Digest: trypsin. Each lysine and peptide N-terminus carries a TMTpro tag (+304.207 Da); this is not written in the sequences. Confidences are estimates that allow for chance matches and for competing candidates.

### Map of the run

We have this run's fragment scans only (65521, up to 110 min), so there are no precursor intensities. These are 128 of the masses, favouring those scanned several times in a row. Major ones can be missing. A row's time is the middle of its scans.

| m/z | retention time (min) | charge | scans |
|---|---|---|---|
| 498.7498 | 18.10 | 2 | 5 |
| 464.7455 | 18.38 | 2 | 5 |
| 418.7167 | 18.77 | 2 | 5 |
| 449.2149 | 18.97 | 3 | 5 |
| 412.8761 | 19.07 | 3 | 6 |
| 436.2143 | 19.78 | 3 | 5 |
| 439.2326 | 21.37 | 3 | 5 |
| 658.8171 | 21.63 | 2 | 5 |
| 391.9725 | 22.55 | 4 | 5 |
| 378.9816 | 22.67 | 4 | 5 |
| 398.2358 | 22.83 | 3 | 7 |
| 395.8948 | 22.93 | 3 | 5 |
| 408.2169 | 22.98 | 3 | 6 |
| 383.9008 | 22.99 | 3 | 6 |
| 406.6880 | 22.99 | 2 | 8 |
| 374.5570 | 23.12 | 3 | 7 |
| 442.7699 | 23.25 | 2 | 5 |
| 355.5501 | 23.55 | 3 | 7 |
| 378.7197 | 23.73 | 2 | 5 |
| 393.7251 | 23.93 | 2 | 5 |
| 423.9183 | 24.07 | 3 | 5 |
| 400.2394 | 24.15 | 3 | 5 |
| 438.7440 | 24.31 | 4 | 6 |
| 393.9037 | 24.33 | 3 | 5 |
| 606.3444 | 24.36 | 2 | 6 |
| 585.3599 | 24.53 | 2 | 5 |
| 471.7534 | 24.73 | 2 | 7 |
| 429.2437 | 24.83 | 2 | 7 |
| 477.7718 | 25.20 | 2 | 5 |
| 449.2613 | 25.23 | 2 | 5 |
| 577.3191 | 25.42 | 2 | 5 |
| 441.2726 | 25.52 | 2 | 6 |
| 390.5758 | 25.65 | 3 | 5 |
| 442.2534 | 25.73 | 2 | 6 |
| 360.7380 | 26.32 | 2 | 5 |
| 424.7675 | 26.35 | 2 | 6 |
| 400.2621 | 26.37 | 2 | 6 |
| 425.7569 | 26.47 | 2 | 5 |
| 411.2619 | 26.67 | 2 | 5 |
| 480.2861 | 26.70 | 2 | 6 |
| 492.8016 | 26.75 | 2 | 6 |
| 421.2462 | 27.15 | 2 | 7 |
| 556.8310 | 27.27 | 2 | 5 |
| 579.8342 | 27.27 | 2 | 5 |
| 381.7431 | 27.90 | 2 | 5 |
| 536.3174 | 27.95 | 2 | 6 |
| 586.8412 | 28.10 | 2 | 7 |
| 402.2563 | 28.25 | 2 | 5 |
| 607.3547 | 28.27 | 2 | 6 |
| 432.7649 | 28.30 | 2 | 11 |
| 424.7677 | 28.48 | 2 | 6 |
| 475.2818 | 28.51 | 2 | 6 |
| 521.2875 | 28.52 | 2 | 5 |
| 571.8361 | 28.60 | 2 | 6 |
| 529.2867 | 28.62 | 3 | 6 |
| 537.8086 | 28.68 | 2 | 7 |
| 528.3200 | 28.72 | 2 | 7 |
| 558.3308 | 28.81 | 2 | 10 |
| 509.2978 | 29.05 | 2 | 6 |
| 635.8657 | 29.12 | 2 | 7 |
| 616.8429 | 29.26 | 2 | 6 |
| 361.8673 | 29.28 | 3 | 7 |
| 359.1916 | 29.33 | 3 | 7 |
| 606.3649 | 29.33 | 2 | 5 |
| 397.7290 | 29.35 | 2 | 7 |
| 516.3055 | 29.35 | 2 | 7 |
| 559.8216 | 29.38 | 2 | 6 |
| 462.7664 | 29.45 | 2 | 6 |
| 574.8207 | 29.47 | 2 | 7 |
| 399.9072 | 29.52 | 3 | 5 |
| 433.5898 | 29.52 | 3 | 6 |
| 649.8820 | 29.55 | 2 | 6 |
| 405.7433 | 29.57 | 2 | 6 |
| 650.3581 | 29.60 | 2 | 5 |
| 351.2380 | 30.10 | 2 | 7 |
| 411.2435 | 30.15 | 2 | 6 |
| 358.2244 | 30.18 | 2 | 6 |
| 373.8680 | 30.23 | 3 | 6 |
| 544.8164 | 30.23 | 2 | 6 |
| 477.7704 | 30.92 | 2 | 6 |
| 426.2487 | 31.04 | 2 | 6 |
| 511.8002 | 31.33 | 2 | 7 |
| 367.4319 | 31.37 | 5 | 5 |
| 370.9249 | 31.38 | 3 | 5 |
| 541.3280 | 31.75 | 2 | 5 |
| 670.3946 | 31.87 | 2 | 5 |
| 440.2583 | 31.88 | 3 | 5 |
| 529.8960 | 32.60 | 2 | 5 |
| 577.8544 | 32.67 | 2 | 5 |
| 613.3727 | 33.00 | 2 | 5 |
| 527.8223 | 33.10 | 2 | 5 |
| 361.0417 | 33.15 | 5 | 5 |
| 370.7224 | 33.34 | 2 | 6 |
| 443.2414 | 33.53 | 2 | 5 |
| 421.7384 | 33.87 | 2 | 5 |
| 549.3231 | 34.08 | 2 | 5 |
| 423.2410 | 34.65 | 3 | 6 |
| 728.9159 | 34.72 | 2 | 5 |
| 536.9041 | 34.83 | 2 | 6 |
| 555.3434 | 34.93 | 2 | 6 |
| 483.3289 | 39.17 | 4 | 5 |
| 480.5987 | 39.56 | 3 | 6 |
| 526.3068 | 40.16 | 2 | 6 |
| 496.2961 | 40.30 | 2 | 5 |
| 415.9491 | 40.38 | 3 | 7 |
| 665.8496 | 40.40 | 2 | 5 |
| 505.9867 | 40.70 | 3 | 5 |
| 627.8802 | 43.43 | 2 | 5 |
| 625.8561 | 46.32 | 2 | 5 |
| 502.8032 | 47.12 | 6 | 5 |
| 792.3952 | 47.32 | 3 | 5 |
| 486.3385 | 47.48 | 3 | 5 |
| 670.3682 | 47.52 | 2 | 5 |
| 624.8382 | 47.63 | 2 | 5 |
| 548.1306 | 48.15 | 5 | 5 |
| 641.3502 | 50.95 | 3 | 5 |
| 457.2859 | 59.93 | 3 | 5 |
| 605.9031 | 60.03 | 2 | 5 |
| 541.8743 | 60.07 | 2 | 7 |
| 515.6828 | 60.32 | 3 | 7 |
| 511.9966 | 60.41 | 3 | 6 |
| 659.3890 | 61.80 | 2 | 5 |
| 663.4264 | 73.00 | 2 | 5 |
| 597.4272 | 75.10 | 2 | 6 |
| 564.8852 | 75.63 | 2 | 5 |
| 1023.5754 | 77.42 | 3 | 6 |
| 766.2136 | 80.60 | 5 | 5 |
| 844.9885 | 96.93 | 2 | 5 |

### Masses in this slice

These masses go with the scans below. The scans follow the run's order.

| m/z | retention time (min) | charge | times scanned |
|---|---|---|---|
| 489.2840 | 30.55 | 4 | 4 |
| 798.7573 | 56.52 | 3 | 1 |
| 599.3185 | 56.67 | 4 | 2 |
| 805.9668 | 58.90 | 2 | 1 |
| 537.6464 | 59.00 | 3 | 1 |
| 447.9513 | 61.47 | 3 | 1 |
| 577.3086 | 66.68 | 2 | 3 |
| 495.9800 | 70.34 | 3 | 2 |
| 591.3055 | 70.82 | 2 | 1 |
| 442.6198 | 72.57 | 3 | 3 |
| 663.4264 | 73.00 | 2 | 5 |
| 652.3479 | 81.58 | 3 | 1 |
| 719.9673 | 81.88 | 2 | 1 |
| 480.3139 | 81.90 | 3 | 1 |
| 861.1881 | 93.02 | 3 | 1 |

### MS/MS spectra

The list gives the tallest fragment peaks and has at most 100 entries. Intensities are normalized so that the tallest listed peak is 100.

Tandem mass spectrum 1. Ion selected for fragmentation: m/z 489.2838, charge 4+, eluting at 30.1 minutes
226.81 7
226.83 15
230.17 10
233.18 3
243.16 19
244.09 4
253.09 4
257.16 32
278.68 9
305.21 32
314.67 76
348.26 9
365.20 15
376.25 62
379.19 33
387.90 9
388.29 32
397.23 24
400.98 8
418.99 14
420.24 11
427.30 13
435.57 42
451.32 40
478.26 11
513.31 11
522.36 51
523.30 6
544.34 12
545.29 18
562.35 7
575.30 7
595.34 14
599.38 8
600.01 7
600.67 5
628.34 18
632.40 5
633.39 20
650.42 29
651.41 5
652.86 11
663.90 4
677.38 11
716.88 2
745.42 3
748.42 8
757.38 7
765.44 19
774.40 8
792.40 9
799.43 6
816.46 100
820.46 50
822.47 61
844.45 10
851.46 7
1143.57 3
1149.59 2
Labelled peaks: y1 = 451.32, y2 = 522.36, y3 = 650.42, y4 = 765.44, y5++ = 599.38, y6++ = 663.90, b1 = 376.25, b2 = 513.31, b2++ = 257.16, b3 = 628.34, b3++ = 314.67, b4 = 757.38, b4++ = 379.19, b5++ = 595.34, b5+++ = 397.23, b6++ = 652.86, b6+++ = 435.57, b7++ = 716.88, b7+++ = 478.26, y3-H2O = 632.40, y3-NH3 = 633.39, y4-NH3 = 748.42, a1 = 348.26, int N(+0.98)Q = 244.09, int HD = 253.09, int EK-H2O = 544.34, int EK = 562.35, int DEK = 677.38, int DEKN(+0.98) = 792.40, tag ion = 305.21
Best hit: AHDEKN(+0.98)QAK, confident

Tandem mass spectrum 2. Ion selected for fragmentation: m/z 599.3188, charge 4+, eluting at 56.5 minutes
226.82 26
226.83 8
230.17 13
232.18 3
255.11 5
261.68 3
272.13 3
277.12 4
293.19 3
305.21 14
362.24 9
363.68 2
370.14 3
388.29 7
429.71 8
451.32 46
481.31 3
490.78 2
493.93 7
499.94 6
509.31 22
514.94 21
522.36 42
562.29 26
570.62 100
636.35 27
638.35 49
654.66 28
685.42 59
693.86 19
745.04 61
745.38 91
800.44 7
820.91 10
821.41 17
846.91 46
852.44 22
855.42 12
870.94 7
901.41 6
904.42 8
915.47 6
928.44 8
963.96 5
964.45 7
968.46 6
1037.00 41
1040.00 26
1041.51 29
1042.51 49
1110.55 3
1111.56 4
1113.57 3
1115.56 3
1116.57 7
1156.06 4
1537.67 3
Labelled peaks: y1 = 451.32, y2 = 522.36, y2++ = 261.68, y3 = 685.42, y4 = 800.44, y5 = 915.47, y8++ = 636.35, y9++ = 693.86, y10+++ = 514.94, b1 = 362.24, b2 = 509.31, b3 = 638.35, b5 = 852.44, b7++ = 562.29, b10+++ = 493.93, b12++ = 855.42, b12+++ = 570.62, y11-NH3++ = 820.91, b12-NH3++ = 846.91, b13-NH3++ = 928.44, b14-NH3++ = 963.96, a2 = 481.31, int DR = 272.13, int FE = 277.12, tag ion = 305.21, y11-NH3++ iso1 = 821.41
Best hit: GFEVDRDSLRDDYAK, confident

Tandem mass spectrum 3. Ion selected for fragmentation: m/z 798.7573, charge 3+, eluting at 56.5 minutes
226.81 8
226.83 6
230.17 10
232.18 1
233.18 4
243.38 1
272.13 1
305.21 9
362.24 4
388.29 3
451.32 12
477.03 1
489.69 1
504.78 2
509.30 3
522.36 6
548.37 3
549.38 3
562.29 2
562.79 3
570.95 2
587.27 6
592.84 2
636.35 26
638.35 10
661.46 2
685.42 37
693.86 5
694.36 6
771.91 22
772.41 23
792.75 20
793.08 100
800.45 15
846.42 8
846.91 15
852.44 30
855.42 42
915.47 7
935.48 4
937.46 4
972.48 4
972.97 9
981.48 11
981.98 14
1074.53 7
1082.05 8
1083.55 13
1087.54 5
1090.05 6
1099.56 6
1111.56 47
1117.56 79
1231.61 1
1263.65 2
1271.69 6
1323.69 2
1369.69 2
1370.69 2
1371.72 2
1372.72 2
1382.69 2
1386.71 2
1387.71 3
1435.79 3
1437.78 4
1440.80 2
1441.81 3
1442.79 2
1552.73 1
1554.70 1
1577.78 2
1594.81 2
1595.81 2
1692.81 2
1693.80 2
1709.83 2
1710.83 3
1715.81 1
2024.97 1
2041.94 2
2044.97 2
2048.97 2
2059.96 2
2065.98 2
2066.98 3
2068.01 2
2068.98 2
The same neutral mass as scan 2, at another charge and at about the same time. Shared peaks include scan 2's b12++, y1, y2, y3, y4, y5, y8++ and y9++.
Labelled peaks: y1 = 451.32, y2 = 522.36, y3 = 685.42, y4 = 800.45, y5 = 915.47, y7++ = 592.84, y8 = 1271.69, y8++ = 636.35, y9 = 1386.71, y9++ = 693.86, y10++ = 771.91, b1 = 362.24, b2 = 509.30, b3 = 638.35, b5 = 852.44, b6++ = 504.78, b7++ = 562.29, b9 = 1323.69, b11 = 1594.81, b12 = 1709.83, b12++ = 855.42, b14++ = 972.48, y9-NH3 = 1369.69, b11-NH3 = 1577.78, b12-NH3 = 1692.81, b12-H2O++ = 846.42, b12-NH3++ = 846.91, p-H2O+++ = 792.75, p-NH3+++ = 793.08, int DR = 272.13, tag ion = 305.21, y9++ iso1 = 694.36, y10++ iso1 = 772.41, b14++ iso1 = 972.97, y9-NH3 iso1 = 1370.69, y9 iso1 = 1387.71, b11 iso1 = 1595.81, b12-NH3 iso1 = 1693.80, b12 iso1 = 1710.83
Best hit: GFEVDRDSLRDDYAK, confident

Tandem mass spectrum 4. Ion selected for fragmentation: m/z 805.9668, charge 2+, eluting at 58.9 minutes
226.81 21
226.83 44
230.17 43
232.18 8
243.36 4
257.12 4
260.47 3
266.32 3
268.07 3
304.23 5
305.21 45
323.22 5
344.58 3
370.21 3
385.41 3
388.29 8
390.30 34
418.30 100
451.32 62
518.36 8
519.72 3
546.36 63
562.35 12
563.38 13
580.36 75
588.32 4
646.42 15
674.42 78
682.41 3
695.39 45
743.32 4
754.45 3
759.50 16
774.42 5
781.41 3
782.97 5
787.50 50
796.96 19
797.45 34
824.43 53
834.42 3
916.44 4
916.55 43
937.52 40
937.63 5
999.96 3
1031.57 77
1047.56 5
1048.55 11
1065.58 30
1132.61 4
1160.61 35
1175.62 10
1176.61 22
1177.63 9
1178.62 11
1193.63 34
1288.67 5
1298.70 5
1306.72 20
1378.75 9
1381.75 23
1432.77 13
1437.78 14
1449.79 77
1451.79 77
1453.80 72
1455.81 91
Labelled peaks: y1 = 451.32, y2 = 580.36, y3 = 695.39, y4 = 824.43, y5 = 937.52, y6 = 1065.58, y7 = 1193.63, b1 = 418.30, b2 = 546.36, b3 = 674.42, b4 = 787.50, b5 = 916.55, b6 = 1031.57, b7 = 1160.61, y2-H2O = 562.35, y6-H2O = 1047.56, y6-NH3 = 1048.55, y7-H2O = 1175.62, y7-NH3 = 1176.61, y7-H2O++ = 588.32, a1 = 390.30, a2 = 518.36, a3 = 646.42, a4 = 759.50, p-H2O++ = 796.96, p-NH3++ = 797.45, int QQ = 257.12, int QQI = 370.21, tag ion = 305.21
Best hit: LQQIEDEK, confident

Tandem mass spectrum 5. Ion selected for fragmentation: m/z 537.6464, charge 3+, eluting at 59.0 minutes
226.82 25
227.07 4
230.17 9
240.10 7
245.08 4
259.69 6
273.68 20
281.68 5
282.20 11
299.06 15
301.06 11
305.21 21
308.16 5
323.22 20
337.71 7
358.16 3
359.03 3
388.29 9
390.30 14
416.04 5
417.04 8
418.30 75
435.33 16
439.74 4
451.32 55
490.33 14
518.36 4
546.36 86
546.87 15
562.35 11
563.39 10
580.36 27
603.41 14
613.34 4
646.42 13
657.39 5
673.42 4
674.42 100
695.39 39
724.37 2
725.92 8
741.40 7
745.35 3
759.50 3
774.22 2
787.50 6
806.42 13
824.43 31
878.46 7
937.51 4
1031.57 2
Same neutral mass as scan 4, at another charge and at about the same time. The peaks in common include scan 4's b3, b4, b6, y1, y2, y3, y4 and y5.
Labelled peaks: y1 = 451.32, y2 = 580.36, y3 = 695.39, y4 = 824.43, y5 = 937.51, b1 = 418.30, b2 = 546.36, b3 = 674.42, b4 = 787.50, b6 = 1031.57, y2-H2O = 562.35, y2-H2O++ = 281.68, y4-H2O = 806.42, b3-NH3 = 657.39, a1 = 390.30, a2 = 518.36, a3 = 646.42, a4 = 759.50, int ED-H2O = 227.07, int ED = 245.08, int IED = 358.16, tag ion = 305.21
Best hit: LQQIEDEK, confident

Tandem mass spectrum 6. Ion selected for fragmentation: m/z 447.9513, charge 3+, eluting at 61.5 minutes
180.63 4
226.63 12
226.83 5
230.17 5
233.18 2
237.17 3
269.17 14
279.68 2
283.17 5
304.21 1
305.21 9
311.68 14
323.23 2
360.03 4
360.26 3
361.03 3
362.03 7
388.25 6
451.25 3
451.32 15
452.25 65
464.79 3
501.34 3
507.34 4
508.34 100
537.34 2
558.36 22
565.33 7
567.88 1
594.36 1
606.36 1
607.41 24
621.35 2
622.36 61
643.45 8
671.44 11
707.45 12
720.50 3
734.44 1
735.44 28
Labelled peaks: y1 = 451.32, y2 = 508.34, y3 = 607.41, y3++ = 304.21, y4 = 720.50, b1 = 452.25, b2 = 565.33, b3 = 622.36, b4 = 735.44, b2-CH4SO = 501.34, b3-CH4SO = 558.36, b4-CH4SO = 671.44, a2 = 537.34, a3 = 594.36, a4 = 707.45, tag ion = 305.21
Best hit: M(+15.99)IGLVGK, confident

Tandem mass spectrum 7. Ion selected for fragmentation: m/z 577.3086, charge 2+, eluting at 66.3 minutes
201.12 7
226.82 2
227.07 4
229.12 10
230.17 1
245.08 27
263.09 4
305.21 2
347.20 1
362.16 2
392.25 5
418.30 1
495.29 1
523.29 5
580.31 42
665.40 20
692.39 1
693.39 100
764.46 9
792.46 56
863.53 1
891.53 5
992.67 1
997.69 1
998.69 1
Labelled peaks: y2 = 263.09, y3 = 362.16, b1 = 392.25, b2 = 523.29, b3 = 580.31, b4 = 693.39, b5 = 792.46, b6 = 891.53, y2-H2O = 245.08, a2 = 495.29, a4 = 665.40, a5 = 764.46, a6 = 863.53, int VE-CO = 201.12, int VE = 229.12, tag ion = 305.21
Best hit: SMGLVVED, confident

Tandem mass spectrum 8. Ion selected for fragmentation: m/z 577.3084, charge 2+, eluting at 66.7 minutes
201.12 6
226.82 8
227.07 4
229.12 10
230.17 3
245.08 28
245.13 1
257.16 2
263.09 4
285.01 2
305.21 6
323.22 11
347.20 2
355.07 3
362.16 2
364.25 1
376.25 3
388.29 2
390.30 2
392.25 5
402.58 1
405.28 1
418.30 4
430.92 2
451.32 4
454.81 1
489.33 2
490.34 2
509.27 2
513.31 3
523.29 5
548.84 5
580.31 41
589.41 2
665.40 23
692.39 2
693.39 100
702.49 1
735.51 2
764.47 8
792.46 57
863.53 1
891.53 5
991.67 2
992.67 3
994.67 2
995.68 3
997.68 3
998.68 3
The same precursor as scan 7 and at about the same time. The peaks in common include that scan's b1, b2, b3, b4, b5, b6, y2 and y3.
Labelled peaks: y2 = 263.09, y3 = 362.16, b1 = 392.25, b2 = 523.29, b3 = 580.31, b4 = 693.39, b5 = 792.46, b6 = 891.53, y2-H2O = 245.08, a1 = 364.25, a4 = 665.40, a5 = 764.47, a6 = 863.53, int VE-CO = 201.12, int VE = 229.12, tag ion = 305.21
Best hit: SMGLVVED, confident

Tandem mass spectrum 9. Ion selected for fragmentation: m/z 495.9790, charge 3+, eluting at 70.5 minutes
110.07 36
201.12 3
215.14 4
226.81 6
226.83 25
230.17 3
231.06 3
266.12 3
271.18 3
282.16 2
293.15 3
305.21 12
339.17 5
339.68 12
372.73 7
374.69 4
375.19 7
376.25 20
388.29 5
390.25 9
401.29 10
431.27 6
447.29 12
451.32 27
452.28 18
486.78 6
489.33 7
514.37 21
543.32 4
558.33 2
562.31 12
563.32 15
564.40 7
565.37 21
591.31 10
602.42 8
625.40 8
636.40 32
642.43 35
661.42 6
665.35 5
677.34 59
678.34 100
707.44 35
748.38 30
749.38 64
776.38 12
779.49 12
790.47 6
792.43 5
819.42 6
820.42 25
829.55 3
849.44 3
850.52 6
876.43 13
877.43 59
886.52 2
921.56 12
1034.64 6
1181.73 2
Labelled peaks: y3 = 401.29, y4 = 514.37, y5 = 642.43, y6 = 779.49, y6++ = 390.25, y7 = 850.52, y8 = 921.56, y9 = 1034.64, b1 = 452.28, b2 = 565.37, b3 = 636.40, b4 = 707.44, b6++ = 486.78, b7++ = 543.32, y2-NH3 = 271.18, y5-NH3 = 625.40, immonium H = 110.07, tag ion = 305.21
Best hit: FLAAHQILIR, confident

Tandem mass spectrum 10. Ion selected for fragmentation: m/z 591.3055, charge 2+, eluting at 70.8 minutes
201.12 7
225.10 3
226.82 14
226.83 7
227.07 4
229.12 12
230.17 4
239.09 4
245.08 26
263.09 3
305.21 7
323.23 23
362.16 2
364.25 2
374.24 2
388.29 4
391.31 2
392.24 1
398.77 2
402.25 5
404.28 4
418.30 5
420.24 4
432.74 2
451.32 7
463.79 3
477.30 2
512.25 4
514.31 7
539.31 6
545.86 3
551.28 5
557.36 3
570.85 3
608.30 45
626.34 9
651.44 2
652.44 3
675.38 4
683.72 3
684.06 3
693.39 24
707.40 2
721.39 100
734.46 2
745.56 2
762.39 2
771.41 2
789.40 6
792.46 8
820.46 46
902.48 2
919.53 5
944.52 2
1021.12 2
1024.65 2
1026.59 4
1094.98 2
Relative to scan 7, this peptide measures about 27.99 Da heavier. The peaks in common include that scan's y2 and y3. Moved by the same mass: that scan's b1 to 420.24, b2 to 551.28, b3 to 608.30, b4 to 721.39, b5 to 820.46.
Labelled peaks: y2 = 263.09, y3 = 362.16, b1 = 420.24, b2 = 551.28, b3 = 608.30, b4 = 721.39, b5 = 820.46, b6 = 919.53, y2-H2O = 245.08, a1 = 392.24, a4 = 693.39, a5 = 792.46, int VE-CO = 201.12, int VE = 229.12, tag ion = 305.21
Best hit: S(+27.99)MGLVVED, probable

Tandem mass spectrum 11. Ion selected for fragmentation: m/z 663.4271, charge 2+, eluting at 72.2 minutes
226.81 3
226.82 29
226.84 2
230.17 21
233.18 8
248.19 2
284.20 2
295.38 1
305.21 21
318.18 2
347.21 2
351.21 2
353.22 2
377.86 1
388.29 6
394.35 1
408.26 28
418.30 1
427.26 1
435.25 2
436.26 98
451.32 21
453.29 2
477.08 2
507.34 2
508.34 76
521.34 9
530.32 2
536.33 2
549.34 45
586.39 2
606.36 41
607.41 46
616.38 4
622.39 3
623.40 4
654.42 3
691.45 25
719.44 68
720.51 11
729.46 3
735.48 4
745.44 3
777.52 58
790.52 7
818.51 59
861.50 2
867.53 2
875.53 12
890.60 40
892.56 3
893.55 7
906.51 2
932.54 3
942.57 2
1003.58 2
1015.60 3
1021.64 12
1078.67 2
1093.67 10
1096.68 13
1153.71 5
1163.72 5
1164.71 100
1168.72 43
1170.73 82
Relative to scan 6, this peptide measures about 15.99 Da lighter. Shared peaks include scan 6's y1, y2 and y3. Moved by the same mass: scan 6's b1 to 436.26, b2 to 549.34, b3 to 606.36, b4 to 719.44.
Labelled peaks: y1 = 451.32, y2 = 508.34, y3 = 607.41, y5 = 777.52, y6 = 890.60, b1 = 436.26, b2 = 549.34, b3 = 606.36, b4 = 719.44, b5 = 818.51, b6 = 875.53, a1 = 408.26, a2 = 521.34, a4 = 691.45, a5 = 790.52, p-H2O++ = 654.42, int IGL = 284.20, tag ion = 305.21
Best hit: MIGLVGK, confident

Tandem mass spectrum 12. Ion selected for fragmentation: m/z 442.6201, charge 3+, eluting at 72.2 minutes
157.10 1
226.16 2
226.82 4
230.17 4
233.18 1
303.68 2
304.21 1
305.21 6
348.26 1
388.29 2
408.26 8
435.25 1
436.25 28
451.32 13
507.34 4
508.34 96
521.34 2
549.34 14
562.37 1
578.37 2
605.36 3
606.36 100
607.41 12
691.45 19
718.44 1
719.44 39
The same neutral mass as scan 11, at another charge and at about the same time. The peaks in common include that scan's b1, b2, b3, b4, y1, y2 and y3.
Labelled peaks: y1 = 451.32, y1++ = 226.16, y2 = 508.34, y3 = 607.41, y3++ = 304.21, b1 = 436.25, b2 = 549.34, b3 = 606.36, b4 = 719.44, a1 = 408.26, a2 = 521.34, a3 = 578.37, a4 = 691.45, int VG = 157.10, tag ion = 305.21
Best hit: MIGLVGK, confident

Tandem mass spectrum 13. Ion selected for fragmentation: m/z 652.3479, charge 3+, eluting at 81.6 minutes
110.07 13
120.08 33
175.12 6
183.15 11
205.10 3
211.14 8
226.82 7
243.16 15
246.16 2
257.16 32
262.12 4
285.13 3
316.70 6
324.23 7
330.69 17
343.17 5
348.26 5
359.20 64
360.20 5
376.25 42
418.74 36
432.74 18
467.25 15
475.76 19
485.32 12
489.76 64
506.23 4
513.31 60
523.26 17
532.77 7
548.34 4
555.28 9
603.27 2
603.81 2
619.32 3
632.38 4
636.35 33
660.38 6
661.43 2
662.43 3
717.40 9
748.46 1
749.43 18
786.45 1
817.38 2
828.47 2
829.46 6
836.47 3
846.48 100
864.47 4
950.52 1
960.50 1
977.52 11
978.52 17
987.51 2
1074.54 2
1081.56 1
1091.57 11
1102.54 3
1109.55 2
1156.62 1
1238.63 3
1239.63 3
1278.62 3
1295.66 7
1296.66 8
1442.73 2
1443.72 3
Labelled peaks: y1 = 175.12, y2 = 246.16, y3 = 360.20, y4 = 523.26, y5 = 636.35, y6 = 749.43, y7 = 846.48, y8 = 977.52, y9 = 1091.57, y10 = 1238.63, y11 = 1295.66, y12 = 1442.73, b1 = 376.25, b2 = 513.31, b2++ = 257.16, b3 = 660.38, b3++ = 330.69, b4 = 717.40, b4++ = 359.20, b5 = 864.47, b5++ = 432.74, b6 = 978.52, b6++ = 489.76, b7 = 1109.55, b7++ = 555.28, b8++ = 603.81, y3-NH3 = 343.17, y4-NH3 = 506.23, y5-NH3 = 619.32, y7-NH3 = 829.46, y9-NH3 = 1074.54, y11-NH3 = 1278.62, b6-H2O = 960.50, a1 = 348.26, a2 = 485.32, a3 = 632.38, a5 = 836.47, a6 = 950.52, a7 = 1081.56, int PI-CO = 183.15, int FG = 205.10, int PI = 211.14, int FN = 262.12, int HF = 285.13, int PIL = 324.23, immonium H = 110.07, immonium F = 120.08, y10 iso1 = 1239.63, y11 iso1 = 1296.66
Best hit: AHFGFNMPILYNAR, confident

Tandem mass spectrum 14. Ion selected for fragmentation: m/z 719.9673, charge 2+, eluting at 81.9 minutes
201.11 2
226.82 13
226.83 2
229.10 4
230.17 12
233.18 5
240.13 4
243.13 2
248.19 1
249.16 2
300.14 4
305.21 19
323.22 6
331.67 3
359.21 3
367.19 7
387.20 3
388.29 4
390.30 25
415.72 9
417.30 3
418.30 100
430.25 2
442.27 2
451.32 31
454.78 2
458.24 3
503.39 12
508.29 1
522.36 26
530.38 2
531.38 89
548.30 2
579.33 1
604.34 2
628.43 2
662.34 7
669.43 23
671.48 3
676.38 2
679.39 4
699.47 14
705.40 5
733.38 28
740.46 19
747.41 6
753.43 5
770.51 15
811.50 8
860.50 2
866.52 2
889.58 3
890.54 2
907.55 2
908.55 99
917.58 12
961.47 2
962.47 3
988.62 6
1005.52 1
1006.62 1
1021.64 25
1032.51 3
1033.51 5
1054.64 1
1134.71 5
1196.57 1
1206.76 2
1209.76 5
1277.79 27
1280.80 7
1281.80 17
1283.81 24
Labelled peaks: y1 = 451.32, y2 = 522.36, y3 = 669.43, y4 = 740.46, y5 = 811.50, y6 = 908.55, y6++ = 454.78, y7 = 1021.64, b1 = 418.30, b2 = 531.38, b3 = 628.43, b4 = 699.47, b5 = 770.51, b6 = 917.58, b7 = 988.62, a1 = 390.30, a2 = 503.39, a4 = 671.48, a6 = 889.58, int PAA = 240.13, int PAAF = 387.20, int PAAFA = 458.24, tag ion = 305.21
Best hit: LLPAAFAK, confident

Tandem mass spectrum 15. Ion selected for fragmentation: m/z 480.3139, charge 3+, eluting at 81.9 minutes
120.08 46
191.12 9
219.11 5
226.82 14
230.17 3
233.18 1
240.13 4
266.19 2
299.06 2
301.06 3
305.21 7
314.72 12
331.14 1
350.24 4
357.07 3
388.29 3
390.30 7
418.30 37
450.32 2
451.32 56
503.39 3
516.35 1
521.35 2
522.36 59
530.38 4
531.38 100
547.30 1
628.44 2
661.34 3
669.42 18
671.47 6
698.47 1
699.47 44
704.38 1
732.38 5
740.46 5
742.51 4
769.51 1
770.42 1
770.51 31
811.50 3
The same neutral mass as scan 14, in a different charge state and at about the same time. Recurring here: that scan's b3, b4, b5, y1, y2, y3, y4 and y5.
Labelled peaks: y1 = 451.32, y2 = 522.36, y3 = 669.42, y4 = 740.46, y5 = 811.50, b1 = 418.30, b2 = 531.38, b3 = 628.44, b4 = 699.47, b5 = 770.51, a1 = 390.30, a2 = 503.39, a4 = 671.47, a5 = 742.51, int AF-CO = 191.12, int AF = 219.11, int PAA = 240.13, immonium F = 120.08, tag ion = 305.21
Best hit: LLPAAFAK, confident

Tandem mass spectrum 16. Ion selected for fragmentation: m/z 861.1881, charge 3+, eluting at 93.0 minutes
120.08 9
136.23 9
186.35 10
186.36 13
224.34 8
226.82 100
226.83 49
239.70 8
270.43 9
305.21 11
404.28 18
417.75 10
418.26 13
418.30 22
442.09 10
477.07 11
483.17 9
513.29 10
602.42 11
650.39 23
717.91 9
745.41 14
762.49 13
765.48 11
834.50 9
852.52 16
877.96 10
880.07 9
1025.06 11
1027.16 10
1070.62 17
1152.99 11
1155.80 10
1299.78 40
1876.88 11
Labelled peaks: y8 = 1299.78, y8++ = 650.39, b1 = 418.30, b3 = 602.42, b4 = 765.48, b5 = 852.52, b7 = 1070.62, b5-H2O = 834.50, immonium F = 120.08, tag ion = 305.21
Best hit: IALYSFALVPWIKPAQR, probable

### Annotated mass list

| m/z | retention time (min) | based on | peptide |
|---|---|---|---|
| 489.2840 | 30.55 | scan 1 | AHDEKN(+0.98)QAK |
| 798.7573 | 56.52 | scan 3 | GFEVDRDSLRDDYAK |
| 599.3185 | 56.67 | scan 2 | GFEVDRDSLRDDYAK |
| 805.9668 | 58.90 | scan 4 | LQQIEDEK |
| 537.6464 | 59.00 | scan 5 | LQQIEDEK |
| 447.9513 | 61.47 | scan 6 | M(+15.99)IGLVGK |
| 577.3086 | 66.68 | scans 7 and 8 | SMGLVVED |
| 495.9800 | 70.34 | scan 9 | FLAAHQILIR |
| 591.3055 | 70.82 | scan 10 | S(+27.99)MGLVVED |
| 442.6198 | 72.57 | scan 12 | MIGLVGK |
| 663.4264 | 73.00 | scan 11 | MIGLVGK |
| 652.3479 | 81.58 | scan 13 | AHFGFNMPILYNAR |
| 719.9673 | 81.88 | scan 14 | LLPAAFAK |
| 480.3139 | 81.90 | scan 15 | LLPAAFAK |
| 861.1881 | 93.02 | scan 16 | IALYSFALVPWIKPAQR |